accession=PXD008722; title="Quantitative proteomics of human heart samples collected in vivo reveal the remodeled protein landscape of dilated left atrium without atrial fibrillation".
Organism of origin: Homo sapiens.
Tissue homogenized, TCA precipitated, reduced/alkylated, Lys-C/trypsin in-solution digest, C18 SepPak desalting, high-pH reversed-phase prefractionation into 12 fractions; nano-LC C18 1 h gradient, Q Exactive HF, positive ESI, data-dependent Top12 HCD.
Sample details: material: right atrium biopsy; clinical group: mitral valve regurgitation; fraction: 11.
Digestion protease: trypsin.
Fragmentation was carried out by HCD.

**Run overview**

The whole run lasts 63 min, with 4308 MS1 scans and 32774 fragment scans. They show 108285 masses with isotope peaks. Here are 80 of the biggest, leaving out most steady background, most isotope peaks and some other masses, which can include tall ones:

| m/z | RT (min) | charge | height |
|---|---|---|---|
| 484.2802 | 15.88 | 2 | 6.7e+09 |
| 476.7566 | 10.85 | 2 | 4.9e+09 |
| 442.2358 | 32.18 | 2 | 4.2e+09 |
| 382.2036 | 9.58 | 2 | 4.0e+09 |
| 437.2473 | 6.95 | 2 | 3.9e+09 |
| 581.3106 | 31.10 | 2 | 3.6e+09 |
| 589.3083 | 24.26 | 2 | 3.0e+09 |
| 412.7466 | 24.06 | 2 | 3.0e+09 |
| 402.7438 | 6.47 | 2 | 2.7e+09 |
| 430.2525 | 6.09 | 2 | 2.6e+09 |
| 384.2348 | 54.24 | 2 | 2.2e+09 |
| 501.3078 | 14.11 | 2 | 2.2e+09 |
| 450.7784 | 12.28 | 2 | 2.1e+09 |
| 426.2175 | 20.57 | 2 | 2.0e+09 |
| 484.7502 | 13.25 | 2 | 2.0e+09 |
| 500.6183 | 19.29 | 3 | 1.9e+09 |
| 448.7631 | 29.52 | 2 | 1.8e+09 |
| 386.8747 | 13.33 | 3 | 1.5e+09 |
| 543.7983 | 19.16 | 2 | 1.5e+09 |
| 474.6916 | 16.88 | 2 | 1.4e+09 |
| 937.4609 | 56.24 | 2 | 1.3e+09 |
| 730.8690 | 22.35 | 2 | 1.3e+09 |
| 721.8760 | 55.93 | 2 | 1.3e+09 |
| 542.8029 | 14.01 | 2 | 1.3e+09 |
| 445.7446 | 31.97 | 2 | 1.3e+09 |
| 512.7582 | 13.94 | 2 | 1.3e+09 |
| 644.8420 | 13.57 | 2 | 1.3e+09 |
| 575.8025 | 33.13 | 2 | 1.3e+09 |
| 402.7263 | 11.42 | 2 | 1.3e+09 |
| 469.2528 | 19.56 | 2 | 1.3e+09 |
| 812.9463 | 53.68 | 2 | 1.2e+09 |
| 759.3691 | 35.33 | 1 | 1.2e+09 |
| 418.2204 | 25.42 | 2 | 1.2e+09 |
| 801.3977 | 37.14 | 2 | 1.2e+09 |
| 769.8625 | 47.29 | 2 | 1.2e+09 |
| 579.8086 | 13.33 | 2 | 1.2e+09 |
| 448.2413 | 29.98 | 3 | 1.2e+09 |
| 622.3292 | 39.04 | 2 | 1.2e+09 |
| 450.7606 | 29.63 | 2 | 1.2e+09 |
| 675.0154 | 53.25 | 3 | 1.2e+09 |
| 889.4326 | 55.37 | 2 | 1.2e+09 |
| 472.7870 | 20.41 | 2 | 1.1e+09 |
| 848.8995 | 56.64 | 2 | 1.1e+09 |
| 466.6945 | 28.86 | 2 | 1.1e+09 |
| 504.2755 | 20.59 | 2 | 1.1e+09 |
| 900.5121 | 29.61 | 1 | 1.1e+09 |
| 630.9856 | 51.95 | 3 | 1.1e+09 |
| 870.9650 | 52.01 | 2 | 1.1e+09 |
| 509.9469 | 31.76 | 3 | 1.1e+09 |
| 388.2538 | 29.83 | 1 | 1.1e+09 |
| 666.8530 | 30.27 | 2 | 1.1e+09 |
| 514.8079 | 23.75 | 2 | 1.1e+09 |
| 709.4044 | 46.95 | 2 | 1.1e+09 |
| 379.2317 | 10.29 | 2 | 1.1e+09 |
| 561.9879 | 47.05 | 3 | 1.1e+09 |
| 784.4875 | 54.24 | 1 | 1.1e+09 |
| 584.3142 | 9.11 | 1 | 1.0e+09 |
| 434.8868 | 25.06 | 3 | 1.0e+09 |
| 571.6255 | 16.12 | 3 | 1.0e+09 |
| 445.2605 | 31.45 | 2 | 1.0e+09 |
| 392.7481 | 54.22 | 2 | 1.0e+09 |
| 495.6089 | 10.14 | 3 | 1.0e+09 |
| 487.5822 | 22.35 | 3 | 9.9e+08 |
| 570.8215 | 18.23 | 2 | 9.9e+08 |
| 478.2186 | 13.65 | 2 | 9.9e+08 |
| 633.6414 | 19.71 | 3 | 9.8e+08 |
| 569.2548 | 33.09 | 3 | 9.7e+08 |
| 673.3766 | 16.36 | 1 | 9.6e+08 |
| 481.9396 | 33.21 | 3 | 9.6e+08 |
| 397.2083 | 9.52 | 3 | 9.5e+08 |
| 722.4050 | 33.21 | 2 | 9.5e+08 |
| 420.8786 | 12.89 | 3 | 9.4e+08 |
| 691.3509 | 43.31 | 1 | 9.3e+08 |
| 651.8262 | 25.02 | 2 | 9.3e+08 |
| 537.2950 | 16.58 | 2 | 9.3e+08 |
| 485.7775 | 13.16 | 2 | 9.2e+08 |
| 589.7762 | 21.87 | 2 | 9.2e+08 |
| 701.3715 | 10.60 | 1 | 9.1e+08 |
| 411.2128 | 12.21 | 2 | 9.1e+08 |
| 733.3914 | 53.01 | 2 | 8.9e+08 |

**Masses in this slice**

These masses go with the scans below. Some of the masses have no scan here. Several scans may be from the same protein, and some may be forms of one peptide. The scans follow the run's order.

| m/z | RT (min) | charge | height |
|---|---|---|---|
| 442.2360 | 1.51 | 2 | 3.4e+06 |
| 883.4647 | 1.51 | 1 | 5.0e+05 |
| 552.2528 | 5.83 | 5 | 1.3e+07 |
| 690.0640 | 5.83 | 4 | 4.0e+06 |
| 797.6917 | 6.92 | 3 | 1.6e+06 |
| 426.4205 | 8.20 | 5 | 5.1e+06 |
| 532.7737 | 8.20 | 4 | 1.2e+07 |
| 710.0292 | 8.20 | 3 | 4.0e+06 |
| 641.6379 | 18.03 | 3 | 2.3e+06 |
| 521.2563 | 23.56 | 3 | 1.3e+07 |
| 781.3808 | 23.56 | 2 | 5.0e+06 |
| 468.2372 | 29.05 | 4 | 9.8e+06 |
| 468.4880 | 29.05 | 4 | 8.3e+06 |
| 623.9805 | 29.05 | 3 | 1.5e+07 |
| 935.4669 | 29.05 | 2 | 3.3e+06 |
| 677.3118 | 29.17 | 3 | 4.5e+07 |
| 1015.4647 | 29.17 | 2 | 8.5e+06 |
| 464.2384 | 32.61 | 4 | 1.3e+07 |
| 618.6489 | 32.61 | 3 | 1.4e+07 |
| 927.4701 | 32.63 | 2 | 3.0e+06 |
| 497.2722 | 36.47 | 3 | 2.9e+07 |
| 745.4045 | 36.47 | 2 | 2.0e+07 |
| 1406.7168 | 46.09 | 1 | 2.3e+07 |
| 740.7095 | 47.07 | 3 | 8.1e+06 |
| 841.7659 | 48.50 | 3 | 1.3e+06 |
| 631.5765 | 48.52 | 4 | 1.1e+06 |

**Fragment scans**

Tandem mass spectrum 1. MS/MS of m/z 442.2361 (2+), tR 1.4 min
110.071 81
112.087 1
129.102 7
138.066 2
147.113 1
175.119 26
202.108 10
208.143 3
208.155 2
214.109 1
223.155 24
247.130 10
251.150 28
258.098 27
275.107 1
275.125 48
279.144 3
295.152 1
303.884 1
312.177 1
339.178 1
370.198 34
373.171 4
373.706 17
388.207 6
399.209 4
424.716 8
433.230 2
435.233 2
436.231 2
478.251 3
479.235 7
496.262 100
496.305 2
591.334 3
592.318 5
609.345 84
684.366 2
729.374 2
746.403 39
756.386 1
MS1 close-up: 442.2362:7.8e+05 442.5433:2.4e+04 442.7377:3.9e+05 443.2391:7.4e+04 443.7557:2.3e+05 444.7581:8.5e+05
Fragment matches:
110.071,imm H
112.087,imm R-NH3
175.119,y1
223.155,internal HL-CO
247.130,a2
251.150,internal HL
275.125,b2
295.152,y2-NH3
312.177,y2
370.198,b3-H2O
373.706,y6 2+
388.207,b3
399.209,y3
433.230,prec-H2O 2+
435.233,internal HLPS
478.251,y4-H2O
479.235,y4-NH3
496.262,y4
591.334,y5-H2O
592.318,y5-NH3
609.345,y5
729.374,y6-NH3
746.403,y6
Putative peptide: HHLPSHR (99%)
Protein: Sarcoplasmic reticulum histidine-rich calcium-binding protein (HRC, P23327)

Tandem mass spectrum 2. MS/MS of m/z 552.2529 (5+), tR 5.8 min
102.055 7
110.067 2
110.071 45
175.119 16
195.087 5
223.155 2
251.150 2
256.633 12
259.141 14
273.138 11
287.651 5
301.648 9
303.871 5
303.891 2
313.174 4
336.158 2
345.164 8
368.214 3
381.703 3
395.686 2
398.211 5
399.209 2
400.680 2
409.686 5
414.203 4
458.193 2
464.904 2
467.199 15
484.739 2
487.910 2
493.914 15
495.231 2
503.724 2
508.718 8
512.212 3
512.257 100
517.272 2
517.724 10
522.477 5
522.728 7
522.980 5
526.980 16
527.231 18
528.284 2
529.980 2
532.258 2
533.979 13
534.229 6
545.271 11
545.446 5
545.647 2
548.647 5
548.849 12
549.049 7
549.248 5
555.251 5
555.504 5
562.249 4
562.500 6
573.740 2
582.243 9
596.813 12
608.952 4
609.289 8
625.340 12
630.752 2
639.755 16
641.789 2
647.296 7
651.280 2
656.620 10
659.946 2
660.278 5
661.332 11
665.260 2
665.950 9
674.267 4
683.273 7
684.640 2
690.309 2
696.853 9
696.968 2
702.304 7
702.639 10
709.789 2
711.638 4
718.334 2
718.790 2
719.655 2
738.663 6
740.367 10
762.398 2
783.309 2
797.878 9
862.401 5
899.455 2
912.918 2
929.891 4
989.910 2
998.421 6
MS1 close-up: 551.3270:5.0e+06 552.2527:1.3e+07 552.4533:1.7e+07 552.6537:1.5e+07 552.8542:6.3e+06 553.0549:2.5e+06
Fragment matches:
102.055,imm E
110.071,imm H
175.119,y1
195.087,b2
223.155,internal HL-CO
251.150,internal HL
256.633,y4 2+
273.138,b5 2+
301.648,b6 2+
313.174,y5 2+
336.158,b7-H2O 2+
345.164,b7 2+
381.703,y6 2+
398.211,y9 3+
399.209,y3
400.680,b8-H2O 2+
409.686,b8 2+
458.193,b9-H2O 2+
464.904,y11 3+
467.199,b9 2+
493.914,y12 3+
495.231,y4-NH3
508.718,b10-H2O 2+
512.257,y4
517.272,a5
517.724,b10 2+
528.284,y8 2+
532.258,y13 3+
545.271,b5
548.647,prec-H2O 5+
548.849,prec-NH3 5+
549.049,prec-NH3 5+ 13C
549.248,prec-NH3 5+ 13C2
582.243,b11 2+
596.813,y9 2+
608.952,y15 3+
609.289,y15 3+ 13C
625.340,y5
630.752,b12-H2O 2+
639.755,b12 2+
647.296,y16 3+
661.332,y10 2+
665.950,b18 3+
674.267,b13-H2O 2+
683.273,b13 2+
690.309,y17 3+
696.853,y11 2+
709.789,b14-H2O 2+
711.638,b19 3+
718.790,b14 2+
740.367,y12 2+
762.398,y6
783.309,b15 2+
797.878,y13 2+
862.401,y14 2+
899.455,y7
912.918,y15 2+
929.891,b17 2+
989.910,b18-NH3 2+
998.421,b18 2+
Putative peptide: GHRGHGSEDTEDSAEHRHHLP(ox)SHR (80%); alternatively GHRGHGSEDTEDSAEHRHHLPSH(ox)R (10%)
The fragments leave the site open.
Protein: Sarcoplasmic reticulum histidine-rich calcium-binding protein (HRC, P23327)

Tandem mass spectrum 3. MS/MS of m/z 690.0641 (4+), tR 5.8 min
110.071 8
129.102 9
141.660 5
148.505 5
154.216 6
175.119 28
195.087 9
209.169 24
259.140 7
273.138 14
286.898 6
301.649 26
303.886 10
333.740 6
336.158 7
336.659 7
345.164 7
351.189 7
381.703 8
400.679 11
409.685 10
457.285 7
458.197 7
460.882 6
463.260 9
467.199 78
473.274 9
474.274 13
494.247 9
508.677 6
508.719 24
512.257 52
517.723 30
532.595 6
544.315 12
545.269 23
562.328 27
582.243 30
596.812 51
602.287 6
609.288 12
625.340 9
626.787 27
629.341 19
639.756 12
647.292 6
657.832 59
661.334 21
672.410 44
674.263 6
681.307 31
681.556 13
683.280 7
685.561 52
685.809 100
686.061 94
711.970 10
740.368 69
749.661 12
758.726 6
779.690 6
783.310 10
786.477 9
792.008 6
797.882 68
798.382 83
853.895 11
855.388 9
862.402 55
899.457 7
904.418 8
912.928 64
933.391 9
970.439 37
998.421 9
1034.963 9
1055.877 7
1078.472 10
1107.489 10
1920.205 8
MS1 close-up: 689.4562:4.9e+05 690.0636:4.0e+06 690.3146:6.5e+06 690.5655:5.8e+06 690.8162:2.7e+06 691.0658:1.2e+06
Fragment matches:
110.071,imm H
175.119,y1
195.087,b2
273.138,b5 2+
301.649,b6 2+
336.158,b7-H2O 2+
345.164,b7 2+
351.189,b3
381.703,y6 2+
400.679,b8-H2O 2+
409.685,b8 2+
458.197,b9-H2O 2+
467.199,b9 2+
494.247,y4-H2O
508.719,b10-H2O 2+
512.257,y4
517.723,b10 2+
545.269,b5
582.243,b11 2+
596.812,y9 2+
602.287,b6
625.340,y5
639.756,b12 2+
647.292,y16 3+
661.334,y10 2+
674.263,b13-H2O 2+
685.561,prec-H2O 4+
685.809,prec-NH3 4+
686.061,prec-NH3 4+ 13C
740.368,y12 2+
783.310,b15 2+
797.882,y13 2+
798.382,y13 2+ 13C
853.895,y14-NH3 2+
862.402,y14 2+
899.457,y7
904.418,y15-NH3 2+
912.928,y15 2+
933.391,b9
970.439,y16 2+
998.421,b18 2+
1034.963,y17 2+
1078.472,y18 2+
Putative peptide: GHRGHGSEDTEDSAEHRHHLP(ox)SHR (45%); alternatively GHRGHGSEDTEDSAEHRHHLPSH(ox)R (30%); alternatively other (25%)
The fragments leave the site open.
Protein: Sarcoplasmic reticulum histidine-rich calcium-binding protein (HRC, P23327), if the peptide is right

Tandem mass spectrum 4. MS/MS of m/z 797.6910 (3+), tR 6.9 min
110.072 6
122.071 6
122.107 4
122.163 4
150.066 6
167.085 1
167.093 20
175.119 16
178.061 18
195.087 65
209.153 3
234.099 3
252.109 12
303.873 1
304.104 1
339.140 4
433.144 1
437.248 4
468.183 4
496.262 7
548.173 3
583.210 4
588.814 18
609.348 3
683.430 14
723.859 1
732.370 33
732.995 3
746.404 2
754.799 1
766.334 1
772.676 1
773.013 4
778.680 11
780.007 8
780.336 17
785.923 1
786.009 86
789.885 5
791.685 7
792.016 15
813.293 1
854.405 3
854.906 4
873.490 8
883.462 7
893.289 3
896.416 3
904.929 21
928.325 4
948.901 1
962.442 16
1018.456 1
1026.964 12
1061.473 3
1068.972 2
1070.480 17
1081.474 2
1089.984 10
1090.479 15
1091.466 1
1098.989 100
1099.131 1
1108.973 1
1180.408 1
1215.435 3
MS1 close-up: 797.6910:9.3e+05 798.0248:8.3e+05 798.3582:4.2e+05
Against scan 1, this peptide measures about 1507.59 Da heavier. Shared peaks include that scan's y1, y4, y5 and y6.
Fragment matches:
110.072,imm H
167.093,a2
175.119,y1
195.087,b2
234.099,b3-H2O
252.109,b3
339.140,b4
468.183,b5
496.262,y4
583.210,b6
588.814,y9 2+
609.348,y5
723.859,y12-NH3 2+
732.370,y12 2+
732.995,y19 3+
746.404,y6
754.799,b14 2+
778.680,y20 3+
789.885,y13 2+
791.685,prec-H2O 3+
792.016,prec-NH3 3+
813.293,b8
854.405,y14 2+
854.906,y14 2+ 13C
883.462,y7
896.416,y15-NH3 2+
904.929,y15 2+
928.325,b9
962.442,y16 2+
1018.456,y17-NH3 2+
1026.964,y17 2+
1061.473,y18-H2O 2+
1070.480,y18 2+
1089.984,y19-H2O 2+
1090.479,y19-NH3 2+
1098.989,y19 2+
1108.973,b20 2+
1215.435,b12
Putative peptide: GHGSEDTEDSAEHRHHLPSHR (99%)
Protein: Sarcoplasmic reticulum histidine-rich calcium-binding protein (HRC, P23327)

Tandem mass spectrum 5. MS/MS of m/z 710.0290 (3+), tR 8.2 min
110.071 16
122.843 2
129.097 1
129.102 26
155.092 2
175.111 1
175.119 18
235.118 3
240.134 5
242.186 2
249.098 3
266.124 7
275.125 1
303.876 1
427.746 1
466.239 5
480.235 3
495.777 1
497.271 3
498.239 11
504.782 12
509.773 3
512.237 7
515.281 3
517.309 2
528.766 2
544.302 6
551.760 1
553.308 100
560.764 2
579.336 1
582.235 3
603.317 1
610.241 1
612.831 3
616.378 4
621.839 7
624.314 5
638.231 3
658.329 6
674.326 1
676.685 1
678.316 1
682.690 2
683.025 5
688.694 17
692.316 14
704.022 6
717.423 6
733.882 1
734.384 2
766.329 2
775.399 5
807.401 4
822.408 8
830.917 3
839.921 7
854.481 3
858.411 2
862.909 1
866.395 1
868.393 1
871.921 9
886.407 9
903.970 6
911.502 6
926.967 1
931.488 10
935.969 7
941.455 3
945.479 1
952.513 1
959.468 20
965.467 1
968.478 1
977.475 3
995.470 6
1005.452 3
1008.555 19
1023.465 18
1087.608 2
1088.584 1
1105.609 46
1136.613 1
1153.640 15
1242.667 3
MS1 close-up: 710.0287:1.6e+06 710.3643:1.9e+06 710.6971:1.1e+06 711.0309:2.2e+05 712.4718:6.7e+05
Fragment matches:
110.071,imm H
175.119,y1
235.118,internal HP
240.134,b3-H2O
242.186,internal IK
275.125,internal HH
427.746,y7 2+
495.777,y9-H2O 2+
497.271,b5-H2O
504.782,y9 2+
512.237,b9 2+
515.281,b5
517.309,y4
544.302,y10-H2O 2+
551.760,b10-H2O 2+
553.308,y10 2+
560.764,b10 2+
612.831,y11-H2O 2+
616.378,y5
621.839,y11 2+
624.314,y16 3+
688.694,prec-CH4SO 3+
704.022,prec-H2O 3+
717.423,y6
733.882,y13 2+
775.399,y14-CH4SO 2+
807.401,y14 2+
822.408,b8-CH4SO
839.921,y15-CH4SO 2+
854.481,y7
858.411,a8
862.909,y15-H2O 2+
868.393,b8-H2O
871.921,y15 2+
886.407,b8
903.970,y16-CH4SO 2+
911.502,y8
926.967,y16-H2O 2+
935.969,y16 2+
959.468,b9-CH4SO
968.478,b18-H2O 2+
977.475,b18 2+
995.470,a9
1005.452,b9-H2O
1008.555,y9
1023.465,b9
1087.608,y10-H2O
1088.584,y10-NH3
1105.609,y10
1242.667,y11
Putative peptide: GSIKEM(ox)SHHPPGHTVVKDR (99%)
Protein: Sarcoplasmic reticulum histidine-rich calcium-binding protein (HRC, P23327)

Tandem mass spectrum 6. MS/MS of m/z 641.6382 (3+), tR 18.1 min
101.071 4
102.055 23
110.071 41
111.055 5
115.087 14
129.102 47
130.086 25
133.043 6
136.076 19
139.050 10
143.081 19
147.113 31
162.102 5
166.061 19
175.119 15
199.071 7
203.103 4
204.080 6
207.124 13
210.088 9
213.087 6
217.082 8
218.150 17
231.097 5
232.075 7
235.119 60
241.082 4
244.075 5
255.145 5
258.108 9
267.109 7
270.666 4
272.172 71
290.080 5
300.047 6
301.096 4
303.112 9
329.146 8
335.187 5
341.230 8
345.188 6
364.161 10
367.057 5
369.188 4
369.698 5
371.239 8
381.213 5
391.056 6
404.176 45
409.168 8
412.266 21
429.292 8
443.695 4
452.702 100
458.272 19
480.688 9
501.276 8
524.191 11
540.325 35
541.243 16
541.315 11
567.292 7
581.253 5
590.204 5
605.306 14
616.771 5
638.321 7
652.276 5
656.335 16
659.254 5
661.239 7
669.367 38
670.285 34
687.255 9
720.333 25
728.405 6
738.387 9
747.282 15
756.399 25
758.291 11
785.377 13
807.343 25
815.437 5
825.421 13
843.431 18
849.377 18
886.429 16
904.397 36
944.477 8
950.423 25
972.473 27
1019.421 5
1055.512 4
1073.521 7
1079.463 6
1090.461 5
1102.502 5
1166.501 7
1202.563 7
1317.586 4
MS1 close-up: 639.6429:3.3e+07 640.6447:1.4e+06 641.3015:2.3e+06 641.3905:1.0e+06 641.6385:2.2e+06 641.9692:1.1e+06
Fragment matches:
101.071,imm Q
102.055,imm E
175.119,y1
255.145,y2-NH3
270.666,b5 2+
272.172,y2
329.146,internal AQE
335.187,b6 2+
341.230,b3
369.698,b7-H2O 2+
371.239,y3
412.266,b4
458.272,y4
540.325,b5
605.306,y5
656.335,y6-CH4SO
669.367,b6
720.333,y6
728.405,a7
738.387,b7-H2O
756.399,b7
785.377,y7-CH4SO
815.437,a8
825.421,b8-H2O
843.431,b8
849.377,y7
886.429,y8-CH4SO
944.477,a9
950.423,y8
972.473,b9
1055.512,b10-H2O
1073.521,b10
1079.463,y9
1102.502,y10-CH4SO
1166.501,y10
1202.563,b11
1317.586,b12
Putative peptide: RLAAQESSETEDM(ox)SVPR selected as M+1 (99%)
Protein: WASH complex subunit 2A (WASHC2A, Q641Q2)

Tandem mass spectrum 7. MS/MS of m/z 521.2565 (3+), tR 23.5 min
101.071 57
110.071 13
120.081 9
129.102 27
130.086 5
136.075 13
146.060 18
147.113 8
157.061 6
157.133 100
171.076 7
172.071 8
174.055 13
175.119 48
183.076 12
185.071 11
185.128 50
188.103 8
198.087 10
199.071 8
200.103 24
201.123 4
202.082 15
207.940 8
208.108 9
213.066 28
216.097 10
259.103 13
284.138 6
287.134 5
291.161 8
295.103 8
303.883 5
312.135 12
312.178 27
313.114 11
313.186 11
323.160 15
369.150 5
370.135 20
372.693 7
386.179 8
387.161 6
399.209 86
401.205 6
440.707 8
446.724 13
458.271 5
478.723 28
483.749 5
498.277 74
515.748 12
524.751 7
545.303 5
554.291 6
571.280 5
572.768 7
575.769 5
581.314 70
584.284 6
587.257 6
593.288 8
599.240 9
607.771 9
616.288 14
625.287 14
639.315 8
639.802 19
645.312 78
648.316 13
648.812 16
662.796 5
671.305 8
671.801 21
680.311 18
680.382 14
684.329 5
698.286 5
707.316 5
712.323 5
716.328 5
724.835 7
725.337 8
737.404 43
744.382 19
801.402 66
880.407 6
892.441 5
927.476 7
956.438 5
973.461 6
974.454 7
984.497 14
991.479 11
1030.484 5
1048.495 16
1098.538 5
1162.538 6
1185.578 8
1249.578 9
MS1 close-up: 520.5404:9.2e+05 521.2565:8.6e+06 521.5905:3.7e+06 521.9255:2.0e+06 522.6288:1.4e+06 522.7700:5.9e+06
Fragment matches:
101.071,imm Q
110.071,imm H
157.133,a2
172.071,internal NG
175.119,y1
185.128,b2
188.103,internal QS-CO
198.087,internal QS-H2O
200.103,internal AQ
202.082,internal SN
216.097,internal QS
259.103,internal SNG
287.134,internal AQS
291.161,y5-CH4SO 2+
312.178,y2
313.186,b3
323.160,y5 2+
372.693,y6 2+
387.161,internal QSNG
399.209,y3
401.205,y7 2+
498.277,y4
515.748,y9-H2O 2+
524.751,y9 2+
571.280,b6
572.768,y10-H2O 2+
581.314,y5-CH4SO
593.288,y11-CH4SO 2+
616.288,y11-H2O 2+
625.287,y11 2+
645.312,y5
680.311,y12-H2O 2+
680.382,y6-CH4SO
716.328,y13-NH3 2+
724.835,y13 2+
725.337,y13 2+ 13C
737.404,y7-CH4SO
744.382,y6
801.402,y7
927.476,y8-CH4SO
973.461,y8-H2O
974.454,y8-NH3
984.497,y9-CH4SO
991.479,y8
1030.484,y9-H2O
1048.495,y9
1098.538,y10-CH4SO
1162.538,y10
1185.578,y11-CH4SO
1249.578,y11
Putative peptide: LAQSNGW(kyn)GVM(ox)VSHR (90%)
Protein: Beta-enolase (ENO3, P13929)

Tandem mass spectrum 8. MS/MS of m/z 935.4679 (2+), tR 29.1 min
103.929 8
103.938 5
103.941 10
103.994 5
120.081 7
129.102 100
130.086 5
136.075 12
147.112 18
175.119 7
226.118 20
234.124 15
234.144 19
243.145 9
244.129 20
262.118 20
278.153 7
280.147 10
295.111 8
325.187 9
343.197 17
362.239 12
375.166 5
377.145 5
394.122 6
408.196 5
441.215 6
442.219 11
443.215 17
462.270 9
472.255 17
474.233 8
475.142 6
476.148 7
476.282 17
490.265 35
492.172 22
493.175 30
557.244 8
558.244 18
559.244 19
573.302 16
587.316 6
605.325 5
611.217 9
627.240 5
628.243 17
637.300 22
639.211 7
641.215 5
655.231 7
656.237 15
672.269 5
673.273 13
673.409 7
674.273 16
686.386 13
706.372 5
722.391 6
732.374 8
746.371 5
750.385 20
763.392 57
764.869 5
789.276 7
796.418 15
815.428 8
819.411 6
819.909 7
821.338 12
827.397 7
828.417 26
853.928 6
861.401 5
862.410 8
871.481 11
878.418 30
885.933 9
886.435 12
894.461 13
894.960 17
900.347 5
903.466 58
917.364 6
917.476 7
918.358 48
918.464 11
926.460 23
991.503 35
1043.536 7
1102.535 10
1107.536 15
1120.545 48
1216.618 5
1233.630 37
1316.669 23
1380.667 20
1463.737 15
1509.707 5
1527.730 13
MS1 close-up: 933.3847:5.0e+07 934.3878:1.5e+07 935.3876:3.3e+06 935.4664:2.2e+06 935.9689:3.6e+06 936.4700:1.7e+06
Fragment matches:
120.081,imm F
129.102,y1-H2O
130.086,y1-NH3
147.112,y1
234.144,y2
243.145,internal NK
244.129,internal DK
295.111,internal FM(ox)
325.187,b3-H2O
343.197,b3
362.239,y3
408.196,internal FM(ox)I
462.270,a4
472.255,b4-H2O
476.282,y4
490.265,b4
573.302,b5-CH4SO
587.316,y5-H2O
605.325,y5
637.300,b5
686.386,b6-CH4SO
706.372,y6
722.391,a6
732.374,b6-H2O
746.371,y7-NH3
750.385,b6
763.392,y7
796.418,y14-CH4SO 2+
815.428,b7-CH4SO
819.411,y14-H2O 2+
819.909,y14-NH3 2+
828.417,y14 2+
853.928,y15-CH4SO 2+
862.410,b15 2+
878.418,y8
885.933,y15 2+
886.435,y15 2+ 13C
903.466,prec-CH4SO 2+
926.460,prec-H2O 2+
991.503,y9
1043.536,b9-CH4SO
1102.535,y10-H2O
1107.536,b9
1120.545,y10
1233.630,y11
1316.669,y12-CH4SO
1380.667,y12
1463.737,y13-CH4SO
1527.730,y13
Putative peptide: VDKFM(ox)IELDGTENKSK (99%)
Protein: Beta-enolase (ENO3, P13929)

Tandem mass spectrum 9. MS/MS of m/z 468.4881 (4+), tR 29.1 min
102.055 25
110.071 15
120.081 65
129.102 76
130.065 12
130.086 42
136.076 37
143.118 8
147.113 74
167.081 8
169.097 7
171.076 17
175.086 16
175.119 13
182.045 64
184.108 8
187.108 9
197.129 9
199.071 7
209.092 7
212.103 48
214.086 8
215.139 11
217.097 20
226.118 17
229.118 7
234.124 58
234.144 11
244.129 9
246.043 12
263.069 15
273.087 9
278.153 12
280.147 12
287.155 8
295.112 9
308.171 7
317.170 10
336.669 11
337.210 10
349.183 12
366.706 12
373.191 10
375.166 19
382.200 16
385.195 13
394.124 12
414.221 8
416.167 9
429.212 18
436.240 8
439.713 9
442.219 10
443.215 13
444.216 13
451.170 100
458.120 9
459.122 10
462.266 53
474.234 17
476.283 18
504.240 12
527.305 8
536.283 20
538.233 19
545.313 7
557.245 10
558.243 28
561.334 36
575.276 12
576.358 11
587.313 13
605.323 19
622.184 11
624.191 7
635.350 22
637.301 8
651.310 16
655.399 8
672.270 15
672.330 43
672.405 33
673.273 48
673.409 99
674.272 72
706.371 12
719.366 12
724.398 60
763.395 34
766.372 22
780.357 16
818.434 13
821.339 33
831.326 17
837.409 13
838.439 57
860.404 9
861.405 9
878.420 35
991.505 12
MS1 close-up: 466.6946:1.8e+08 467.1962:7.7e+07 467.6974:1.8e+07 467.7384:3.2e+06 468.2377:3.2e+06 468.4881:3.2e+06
Fragment matches:
102.055,imm E
120.081,imm F
129.102,y1-H2O
130.086,y1-NH3
147.113,y1
187.108,a2
234.144,y2
373.191,y7-H2O 2+
382.200,y7 2+
439.713,y8 2+
476.283,y4
575.276,b15 3+
587.313,y5-H2O
605.323,y5
637.301,b5
706.371,y6
763.395,y7
860.404,y8-H2O
861.405,y8-H2O 13C
878.420,y8
991.505,y9
Putative peptide: VDKFM(ox)IELDGTENKSK selected as M+1 (99%)
Protein: Beta-enolase (ENO3, P13929)

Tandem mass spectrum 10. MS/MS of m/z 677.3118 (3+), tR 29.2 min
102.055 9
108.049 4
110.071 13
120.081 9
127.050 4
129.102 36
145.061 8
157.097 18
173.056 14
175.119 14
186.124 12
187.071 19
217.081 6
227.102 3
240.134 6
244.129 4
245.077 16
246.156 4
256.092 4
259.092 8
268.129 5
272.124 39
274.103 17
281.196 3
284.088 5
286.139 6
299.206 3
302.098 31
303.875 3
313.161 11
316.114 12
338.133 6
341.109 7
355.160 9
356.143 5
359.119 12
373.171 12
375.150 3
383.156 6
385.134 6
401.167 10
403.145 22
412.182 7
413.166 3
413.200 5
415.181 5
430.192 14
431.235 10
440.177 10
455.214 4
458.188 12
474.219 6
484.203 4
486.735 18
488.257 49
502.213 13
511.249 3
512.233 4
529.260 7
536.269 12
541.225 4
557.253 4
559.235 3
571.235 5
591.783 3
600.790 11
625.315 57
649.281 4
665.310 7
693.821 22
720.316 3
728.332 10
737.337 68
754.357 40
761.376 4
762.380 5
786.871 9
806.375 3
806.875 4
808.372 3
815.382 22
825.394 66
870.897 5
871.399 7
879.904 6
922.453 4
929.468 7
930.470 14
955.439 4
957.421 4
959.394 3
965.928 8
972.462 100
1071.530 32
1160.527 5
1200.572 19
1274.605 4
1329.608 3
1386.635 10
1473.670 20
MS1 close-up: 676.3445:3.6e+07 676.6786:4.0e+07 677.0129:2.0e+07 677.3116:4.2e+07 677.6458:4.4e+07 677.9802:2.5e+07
Fragment matches:
102.055,imm E
110.071,imm H
120.081,imm F
127.050,internal SG-H2O
129.102,a2
145.061,internal SG
157.097,b2
173.056,internal GD
175.119,y1
187.071,internal EG
217.081,internal DE-CO
244.129,a3
245.077,internal DE
246.156,y2
256.092,internal SGE-H2O
259.092,internal EE
268.129,internal EGV-H2O
272.124,b3
274.103,internal SGE
284.088,internal GDE-H2O
286.139,internal EGV
302.098,internal GDE
313.161,y6 2+
316.114,internal GEE
359.119,internal GDEG
373.171,a4
383.156,b4-H2O
401.167,b4
403.145,internal SGEE
413.200,y8 2+
415.181,internal GEEV
430.192,a5
431.235,y4
440.177,b5-H2O
458.188,b5
486.735,y9 2+
488.257,y5
529.260,a6
536.269,y10 2+
557.253,b6
591.783,y11-H2O 2+
600.790,y11 2+
625.315,y6
665.310,y12 2+
693.821,y13 2+
728.332,y14-H2O 2+
737.337,y14 2+
754.357,y7
786.871,y15 2+
806.375,y16-H2O 2+
806.875,y16-NH3 2+
808.372,y8-NH3
815.382,y16 2+
825.394,y8
870.897,y17-H2O 2+
871.399,y17-H2O 2+ 13C
879.904,y17 2+
955.439,y9-NH3
957.421,y19-NH3 2+
959.394,b10
965.928,y19 2+
972.462,y9
1071.530,y10
1200.572,y11
1329.608,y12
1386.635,y13
1473.670,y14
Putative peptide: VGDEGVSGEEVFAEHGGQAR (99%)
Protein: Sarcoplasmic reticulum histidine-rich calcium-binding protein (HRC, P23327)

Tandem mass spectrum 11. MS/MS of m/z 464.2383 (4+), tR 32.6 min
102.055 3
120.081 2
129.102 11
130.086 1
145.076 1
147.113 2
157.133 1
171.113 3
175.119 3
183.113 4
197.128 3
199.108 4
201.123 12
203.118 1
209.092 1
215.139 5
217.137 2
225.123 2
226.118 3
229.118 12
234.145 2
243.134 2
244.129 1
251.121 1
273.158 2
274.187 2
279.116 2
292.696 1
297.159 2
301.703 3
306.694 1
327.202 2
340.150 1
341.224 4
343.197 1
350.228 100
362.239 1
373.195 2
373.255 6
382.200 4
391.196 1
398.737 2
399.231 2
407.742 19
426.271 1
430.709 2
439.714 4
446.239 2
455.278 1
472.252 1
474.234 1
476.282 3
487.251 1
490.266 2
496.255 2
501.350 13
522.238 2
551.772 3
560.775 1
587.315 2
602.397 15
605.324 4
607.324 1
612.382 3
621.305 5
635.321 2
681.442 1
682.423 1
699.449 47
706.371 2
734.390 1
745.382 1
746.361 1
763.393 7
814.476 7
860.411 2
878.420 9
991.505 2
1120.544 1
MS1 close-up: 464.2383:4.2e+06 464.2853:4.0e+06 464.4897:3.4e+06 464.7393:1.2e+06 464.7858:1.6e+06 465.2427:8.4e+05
Against scan 8, this peptide measures about 16.00 Da lighter. Recurring here: that scan's y3, y4, y5, y6, y7, y8, y9 and y10. Shifted by that mass: scan 8's b5 to 621.305, b6 to 734.390.
Fragment matches:
102.055,imm E
120.081,imm F
129.102,y1-H2O
130.086,y1-NH3
147.113,y1
234.145,y2
343.197,b3
362.239,y3
373.195,y7-H2O 2+
382.200,y7 2+
430.709,y8-H2O 2+
439.714,y8 2+
472.252,b4-H2O
476.282,y4
487.251,y9-H2O 2+
490.266,b4
496.255,y9 2+
551.772,y10-H2O 2+
560.775,y10 2+
587.315,y5-H2O
605.324,y5
621.305,b5
706.371,y6
734.390,b6
745.382,y7-H2O
746.361,y7-NH3
763.393,y7
860.411,y8-H2O
878.420,y8
991.505,y9
1120.544,y10
Putative peptide: VDKFMIELDGTENKSK (99%)
Protein: Beta-enolase (ENO3, P13929)

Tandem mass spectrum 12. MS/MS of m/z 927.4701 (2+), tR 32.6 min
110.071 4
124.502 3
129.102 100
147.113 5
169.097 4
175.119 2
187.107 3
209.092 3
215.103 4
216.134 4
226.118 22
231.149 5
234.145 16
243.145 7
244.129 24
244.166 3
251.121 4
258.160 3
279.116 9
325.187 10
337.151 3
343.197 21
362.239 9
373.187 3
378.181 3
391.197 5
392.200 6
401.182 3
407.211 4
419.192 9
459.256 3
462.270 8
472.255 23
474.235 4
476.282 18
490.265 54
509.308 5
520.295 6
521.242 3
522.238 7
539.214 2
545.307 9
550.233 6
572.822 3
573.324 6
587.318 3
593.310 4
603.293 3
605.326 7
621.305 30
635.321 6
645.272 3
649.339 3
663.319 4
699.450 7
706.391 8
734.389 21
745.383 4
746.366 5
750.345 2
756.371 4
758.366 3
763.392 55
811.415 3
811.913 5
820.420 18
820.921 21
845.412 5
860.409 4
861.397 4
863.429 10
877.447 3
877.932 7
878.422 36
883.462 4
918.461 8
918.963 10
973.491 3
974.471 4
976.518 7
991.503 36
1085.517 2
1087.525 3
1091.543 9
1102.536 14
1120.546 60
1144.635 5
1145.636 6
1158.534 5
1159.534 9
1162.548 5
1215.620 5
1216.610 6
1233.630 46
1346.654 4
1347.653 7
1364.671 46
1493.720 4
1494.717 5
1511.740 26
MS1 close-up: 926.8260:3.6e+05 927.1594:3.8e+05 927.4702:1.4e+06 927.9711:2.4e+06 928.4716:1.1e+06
The same neutral mass as scan 11, at another charge and at about the same time. Shared peaks include that scan's y2, y3, y4, y5, y7, y8, y9 and y10.
Fragment matches:
129.102,y1-H2O
147.113,y1
187.107,a2
215.103,b2
216.134,y2-H2O
234.145,y2
243.145,internal NK
244.129,internal DK
251.121,internal FM-CO
279.116,internal FM
325.187,b3-H2O
343.197,b3
362.239,y3
391.197,internal DKF
392.200,internal FMI
407.211,internal KFM
459.256,y4-NH3
462.270,a4
472.255,b4-H2O
476.282,y4
490.265,b4
520.295,internal KFMI
521.242,internal FMIE
522.238,internal DKFM
587.318,y5-H2O
593.310,a5
603.293,b5-H2O
605.326,y5
621.305,b5
706.391,a6
734.389,b6
745.383,y7-H2O
746.366,y7-NH3
756.371,y13 2+
763.392,y7
811.415,y14-H2O 2+
811.913,y14-NH3 2+
820.420,y14 2+
820.921,y14 2+ 13C
860.409,y8-H2O
861.397,y8-NH3
863.429,b7
877.932,y15 2+
878.422,y8
918.461,prec-H2O 2+
918.963,prec-NH3 2+
973.491,y9-H2O
974.471,y9-NH3
976.518,b8
991.503,y9
1091.543,b9
1102.536,y10-H2O
1120.546,y10
1215.620,y11-H2O
1216.610,y11-NH3
1233.630,y11
1346.654,y12-H2O
1347.653,y12-NH3
1364.671,y12
1493.720,y13-H2O
1494.717,y13-NH3
1511.740,y13
Putative peptide: VDKFMIELDGTENKSK (99%)
Protein: Beta-enolase (ENO3, P13929)

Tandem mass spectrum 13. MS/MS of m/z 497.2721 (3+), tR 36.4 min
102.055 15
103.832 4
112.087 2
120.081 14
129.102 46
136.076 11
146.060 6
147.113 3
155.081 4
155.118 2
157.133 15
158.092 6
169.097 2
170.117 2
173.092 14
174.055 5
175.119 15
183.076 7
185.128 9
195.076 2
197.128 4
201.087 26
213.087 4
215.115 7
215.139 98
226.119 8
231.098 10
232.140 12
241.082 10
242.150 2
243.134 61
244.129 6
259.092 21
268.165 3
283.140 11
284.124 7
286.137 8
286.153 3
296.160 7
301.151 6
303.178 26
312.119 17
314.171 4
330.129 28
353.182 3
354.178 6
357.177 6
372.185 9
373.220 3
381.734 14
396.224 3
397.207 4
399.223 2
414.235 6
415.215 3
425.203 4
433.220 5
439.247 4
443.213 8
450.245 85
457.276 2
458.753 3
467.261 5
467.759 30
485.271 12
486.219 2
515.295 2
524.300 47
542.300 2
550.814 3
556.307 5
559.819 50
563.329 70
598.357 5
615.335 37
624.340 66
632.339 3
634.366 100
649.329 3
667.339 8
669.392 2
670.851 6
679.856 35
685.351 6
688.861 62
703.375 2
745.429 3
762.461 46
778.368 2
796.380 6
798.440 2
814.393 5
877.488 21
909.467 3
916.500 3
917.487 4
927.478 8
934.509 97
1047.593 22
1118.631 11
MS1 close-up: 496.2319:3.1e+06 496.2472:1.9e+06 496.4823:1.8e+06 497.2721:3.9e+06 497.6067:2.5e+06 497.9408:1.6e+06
Fragment matches:
102.055,imm E
112.087,imm R-NH3
120.081,imm F
157.133,internal AL-CO
158.092,y1-NH3
173.092,internal EA-CO
175.119,y1
183.076,internal EA-H2O
185.128,internal AL
201.087,internal EA
215.115,y2-NH3
215.139,a2
231.098,internal EE-CO
232.140,y2
241.082,internal EE-H2O
242.150,internal ALG
243.134,b2
244.129,internal DK
259.092,internal EE
286.137,internal LGD
286.153,y3-NH3
296.160,internal EAL-H2O
301.151,internal GDK
303.178,y3
312.119,internal EEA-H2O
314.171,internal EAL
330.129,internal EEA
357.177,internal ALGD
372.185,internal GDKA
373.220,y7-NH3 2+
381.734,y7 2+
414.235,internal LGDK
425.203,b4-H2O
433.220,y4-NH3
439.247,y8 2+
443.213,b4
450.245,y4
458.753,y9-H2O 2+
467.759,y9 2+
515.295,y10-H2O 2+
524.300,y10 2+
550.814,y11-H2O 2+
559.819,y11 2+
563.329,y5
615.335,y12-H2O 2+
624.340,y12 2+
634.366,y6
679.856,y13-H2O 2+
688.861,y13 2+
745.429,y7-NH3
762.461,y7
877.488,y8
909.467,b9-H2O
916.500,y9-H2O
917.487,y9-NH3
927.478,b9
934.509,y9
1047.593,y10
1118.631,y11
Putative peptide: IEEALGDKAIFAGR (99%)
Protein: Beta-enolase (ENO3, P13929)

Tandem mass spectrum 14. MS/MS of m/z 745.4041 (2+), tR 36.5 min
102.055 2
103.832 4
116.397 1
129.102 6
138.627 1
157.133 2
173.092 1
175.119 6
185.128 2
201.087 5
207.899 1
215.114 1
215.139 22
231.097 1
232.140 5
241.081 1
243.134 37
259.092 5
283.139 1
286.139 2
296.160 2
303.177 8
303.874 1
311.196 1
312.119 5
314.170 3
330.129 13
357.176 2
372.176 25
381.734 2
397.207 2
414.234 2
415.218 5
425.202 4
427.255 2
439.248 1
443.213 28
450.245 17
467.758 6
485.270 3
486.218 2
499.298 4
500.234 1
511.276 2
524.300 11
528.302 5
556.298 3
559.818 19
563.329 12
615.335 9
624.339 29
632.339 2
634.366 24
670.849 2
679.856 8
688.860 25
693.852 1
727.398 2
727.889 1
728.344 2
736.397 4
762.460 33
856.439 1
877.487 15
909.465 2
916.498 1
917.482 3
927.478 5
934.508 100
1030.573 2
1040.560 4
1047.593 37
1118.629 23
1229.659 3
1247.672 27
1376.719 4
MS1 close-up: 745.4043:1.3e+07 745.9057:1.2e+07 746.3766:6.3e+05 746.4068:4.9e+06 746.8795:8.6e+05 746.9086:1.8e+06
The same neutral mass as scan 13, at another charge and at about the same time. The peaks in common include scan 13's y9, y9 2+, y10, y10 2+, y11, y11 2+, y12 2+ and y13 2+.
Fragment matches:
102.055,imm E
157.133,internal AL-CO
173.092,internal EA-CO
175.119,y1
185.128,internal AL
201.087,internal EA
215.114,y2-NH3
215.139,a2
231.097,internal EE-CO
232.140,y2
241.081,internal EE-H2O
243.134,b2
259.092,internal EE
286.139,internal LGD
296.160,internal EAL-H2O
303.177,y3
312.119,internal EEA-H2O
314.170,internal EAL
330.129,internal EEA
357.176,internal ALGD
372.176,b3
381.734,y7 2+
414.234,internal LGDK
415.218,a4
425.202,b4-H2O
439.248,y8 2+
443.213,b4
450.245,y4
467.758,y9 2+
524.300,y10 2+
528.302,a5
556.298,b5
559.818,y11 2+
563.329,y5
615.335,y12-H2O 2+
624.339,y12 2+
634.366,y6
679.856,y13-H2O 2+
688.860,y13 2+
728.344,b7
736.397,prec-H2O 2+
762.460,y7
856.439,b8
877.487,y8
909.465,b9-H2O
916.498,y9-H2O
917.482,y9-NH3
927.478,b9
934.508,y9
1030.573,y10-NH3
1040.560,b10
1047.593,y10
1118.629,y11
1229.659,y12-H2O
1247.672,y12
1376.719,y13
Putative peptide: IEEALGDKAIFAGR (99%)
Protein: Beta-enolase (ENO3, P13929)

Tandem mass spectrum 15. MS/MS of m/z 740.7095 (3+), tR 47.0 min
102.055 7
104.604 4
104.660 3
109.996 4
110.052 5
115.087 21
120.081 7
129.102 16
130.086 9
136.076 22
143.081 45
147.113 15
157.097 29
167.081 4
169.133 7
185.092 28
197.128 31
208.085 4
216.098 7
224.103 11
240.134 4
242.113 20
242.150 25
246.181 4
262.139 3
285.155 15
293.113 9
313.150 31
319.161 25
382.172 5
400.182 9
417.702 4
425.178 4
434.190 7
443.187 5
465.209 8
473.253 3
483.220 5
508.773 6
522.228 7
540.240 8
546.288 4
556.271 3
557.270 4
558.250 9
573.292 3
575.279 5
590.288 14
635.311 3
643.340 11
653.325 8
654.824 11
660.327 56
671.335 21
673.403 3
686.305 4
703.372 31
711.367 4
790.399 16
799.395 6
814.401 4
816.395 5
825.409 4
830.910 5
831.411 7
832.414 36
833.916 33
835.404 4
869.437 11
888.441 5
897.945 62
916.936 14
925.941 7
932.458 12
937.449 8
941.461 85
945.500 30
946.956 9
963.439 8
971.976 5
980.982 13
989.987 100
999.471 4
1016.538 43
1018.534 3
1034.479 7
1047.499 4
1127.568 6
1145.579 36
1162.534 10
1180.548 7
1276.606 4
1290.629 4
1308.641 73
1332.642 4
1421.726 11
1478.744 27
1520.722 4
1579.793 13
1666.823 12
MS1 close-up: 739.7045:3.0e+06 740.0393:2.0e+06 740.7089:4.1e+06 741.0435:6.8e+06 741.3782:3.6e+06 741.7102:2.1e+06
Fragment matches:
102.055,imm E
115.087,a2
129.102,y1-H2O
130.086,y1-NH3
136.076,imm Y
143.081,b2
147.113,y1
157.097,internal PS-CO
167.081,internal PS-H2O
169.133,internal VP-CO
185.092,internal PS
197.128,internal VP
216.098,internal SGA
224.103,internal PSG-H2O
242.113,internal PSG
242.150,b3
262.139,y2
293.113,internal YE
313.150,internal PSGA
319.161,y3
400.182,internal PSGAS
434.190,y4
473.253,y8 2+
508.773,y9 2+
573.292,y10 2+
590.288,y5
654.824,y11 2+
660.327,y19 3+
703.372,y6
711.367,y12 2+
790.399,y14 2+
799.395,b10
814.401,y7-H2O
825.409,y15-NH3 2+
832.414,y7
833.916,y15 2+
869.437,y16 2+
897.945,y17 2+
932.458,y18-H2O 2+
941.461,y18 2+
945.500,y8
980.982,y19-H2O 2+
989.987,y19 2+
1016.538,y9
1127.568,y10-H2O
1145.579,y10
1290.629,y11-H2O
1308.641,y11
1421.726,y12
1478.744,y13
1579.793,y14
1666.823,y15
Putative peptide: AAVPSGASTGIYEALELRDGDK (99%)
Protein: Beta-enolase (ENO3, P13929) (or a close relative)

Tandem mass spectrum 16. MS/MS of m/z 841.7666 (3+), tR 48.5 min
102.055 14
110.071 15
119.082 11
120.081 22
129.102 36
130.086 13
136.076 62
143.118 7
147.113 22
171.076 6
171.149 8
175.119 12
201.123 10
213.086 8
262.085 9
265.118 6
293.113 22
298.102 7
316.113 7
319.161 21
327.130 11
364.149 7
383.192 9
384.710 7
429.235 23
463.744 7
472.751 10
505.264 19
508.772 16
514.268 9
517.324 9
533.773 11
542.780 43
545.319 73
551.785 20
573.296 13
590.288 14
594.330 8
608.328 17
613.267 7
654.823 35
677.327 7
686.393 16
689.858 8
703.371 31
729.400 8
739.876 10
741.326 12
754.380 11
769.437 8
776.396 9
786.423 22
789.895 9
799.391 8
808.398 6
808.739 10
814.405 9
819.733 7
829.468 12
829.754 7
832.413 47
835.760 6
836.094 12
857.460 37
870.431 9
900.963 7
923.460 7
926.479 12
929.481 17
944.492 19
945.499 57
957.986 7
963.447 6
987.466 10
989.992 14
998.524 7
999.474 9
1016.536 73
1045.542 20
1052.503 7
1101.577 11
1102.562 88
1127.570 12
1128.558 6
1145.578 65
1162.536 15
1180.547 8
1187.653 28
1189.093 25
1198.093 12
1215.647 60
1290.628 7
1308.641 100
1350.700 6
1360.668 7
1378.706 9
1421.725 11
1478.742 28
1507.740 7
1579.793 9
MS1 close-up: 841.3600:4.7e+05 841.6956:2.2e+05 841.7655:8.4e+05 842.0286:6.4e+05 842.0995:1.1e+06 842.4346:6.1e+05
Compared with scan 15, this peptide measures about 303.17 Da heavier. The peaks in common include that scan's y10, y10 2+, y11, y11 2+, y12, y13, y14 and y19 2+. Shifted by that mass: that scan's b3 to 545.319 (b5 here), b10 to 1102.562 (b12 here).
Fragment matches:
102.055,imm E
120.081,imm F
129.102,y1-H2O
130.086,y1-NH3
136.076,imm Y
147.113,y1
265.118,internal YE-CO
293.113,internal YE
319.161,y3
364.149,internal YEA
384.710,b8-H2O 2+
429.235,b9 2+
463.744,b10-H2O 2+
472.751,b10 2+
508.772,y9 2+
514.268,b11-H2O 2+
517.324,a5
542.780,b12-H2O 2+
545.319,b5
551.785,b12 2+
573.296,y10 2+
590.288,y5
608.328,b13 2+
654.823,y11 2+
689.858,b14 2+
703.371,y6
729.400,b7
739.876,y13 2+
754.380,b15 2+
786.423,b8
789.895,b16 2+
814.405,y7-H2O
829.468,a9
832.413,y7
835.760,prec-H2O 3+
836.094,prec-NH3 3+
857.460,b9
926.479,b10-H2O
944.492,b10
945.499,y8
989.992,y19 2+
998.524,y9-H2O
1016.536,y9
1045.542,b11
1102.562,b12
1127.570,y10-H2O
1128.558,y10-NH3
1145.578,y10
1187.653,a13
1189.093,b23 2+
1215.647,b13
1290.628,y11-H2O
1308.641,y11
1378.706,b14
1421.725,y12
1478.742,y13
1507.740,b15
1579.793,y14
Putative peptide: FRAAVPSGASTGIYEALELRDGDK (99%)
Protein: Beta-enolase (ENO3, P13929) (or a close relative)

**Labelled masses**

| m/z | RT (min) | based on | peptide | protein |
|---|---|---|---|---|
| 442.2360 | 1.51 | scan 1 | HHLPSHR | HRC |
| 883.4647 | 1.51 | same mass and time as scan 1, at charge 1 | HHLPSHR | HRC |
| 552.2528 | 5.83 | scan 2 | GHRGHGSEDTEDSAEHRHHLP(ox)SHR (site uncertain) | HRC |
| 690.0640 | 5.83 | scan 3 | GHRGHGSEDTEDSAEHRHHLP(ox)SHR (only a guess) | HRC, if the peptide is right |
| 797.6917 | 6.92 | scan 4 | GHGSEDTEDSAEHRHHLPSHR | HRC |
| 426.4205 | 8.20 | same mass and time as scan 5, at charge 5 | GSIKEM(ox)SHHPPGHTVVKDR | HRC |
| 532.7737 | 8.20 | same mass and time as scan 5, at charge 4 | GSIKEM(ox)SHHPPGHTVVKDR | HRC |
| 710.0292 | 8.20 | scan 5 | GSIKEM(ox)SHHPPGHTVVKDR | HRC |
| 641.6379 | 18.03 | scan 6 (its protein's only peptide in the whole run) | RLAAQESSETEDM(ox)SVPR selected as M+1 | WASHC2A (rests on one peptide) |
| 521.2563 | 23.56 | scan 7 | LAQSNGW(kyn)GVM(ox)VSHR | ENO3 |
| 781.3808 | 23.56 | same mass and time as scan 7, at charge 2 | LAQSNGW(kyn)GVM(ox)VSHR | ENO3 |
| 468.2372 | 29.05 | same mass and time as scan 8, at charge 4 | VDKFM(ox)IELDGTENKSK | ENO3 |
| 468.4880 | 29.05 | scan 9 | VDKFM(ox)IELDGTENKSK selected as M+1 | ENO3 |
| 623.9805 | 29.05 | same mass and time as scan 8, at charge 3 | VDKFM(ox)IELDGTENKSK | ENO3 |
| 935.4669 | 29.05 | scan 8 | VDKFM(ox)IELDGTENKSK | ENO3 |
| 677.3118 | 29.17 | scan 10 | VGDEGVSGEEVFAEHGGQAR | HRC |
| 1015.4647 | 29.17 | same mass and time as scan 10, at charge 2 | VGDEGVSGEEVFAEHGGQAR | HRC |
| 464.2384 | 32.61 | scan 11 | VDKFMIELDGTENKSK | ENO3 |
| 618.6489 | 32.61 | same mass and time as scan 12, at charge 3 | VDKFMIELDGTENKSK | ENO3 |
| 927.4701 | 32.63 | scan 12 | VDKFMIELDGTENKSK | ENO3 |
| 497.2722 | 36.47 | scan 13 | IEEALGDKAIFAGR | ENO3 |
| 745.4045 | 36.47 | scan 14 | IEEALGDKAIFAGR | ENO3 |
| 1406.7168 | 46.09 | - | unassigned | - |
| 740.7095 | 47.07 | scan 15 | AAVPSGASTGIYEALELRDGDK | ENO3 (or a close relative) |
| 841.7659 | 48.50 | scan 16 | FRAAVPSGASTGIYEALELRDGDK | ENO3 (or a close relative) |
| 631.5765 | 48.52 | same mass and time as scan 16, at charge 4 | FRAAVPSGASTGIYEALELRDGDK | ENO3 (or a close relative) |

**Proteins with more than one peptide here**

- Scans 1, 2, 4, 5 and 10: 5 peptides of Sarcoplasmic reticulum histidine-rich calcium-binding protein (HRC, P23327). These scans cover residues 113-156 and 456-474 of its 699 residues. Scan 3 may belong here too.
- Scans 7, 8, 9, 11, 12, 13, 14, 15 and 16: 5 peptides of Beta-enolase (ENO3, P13929). These scans cover residues 31-54, 90-105, 359-372 and 413-426 of its 434 residues. 2 of the peptides could also come from a close relative.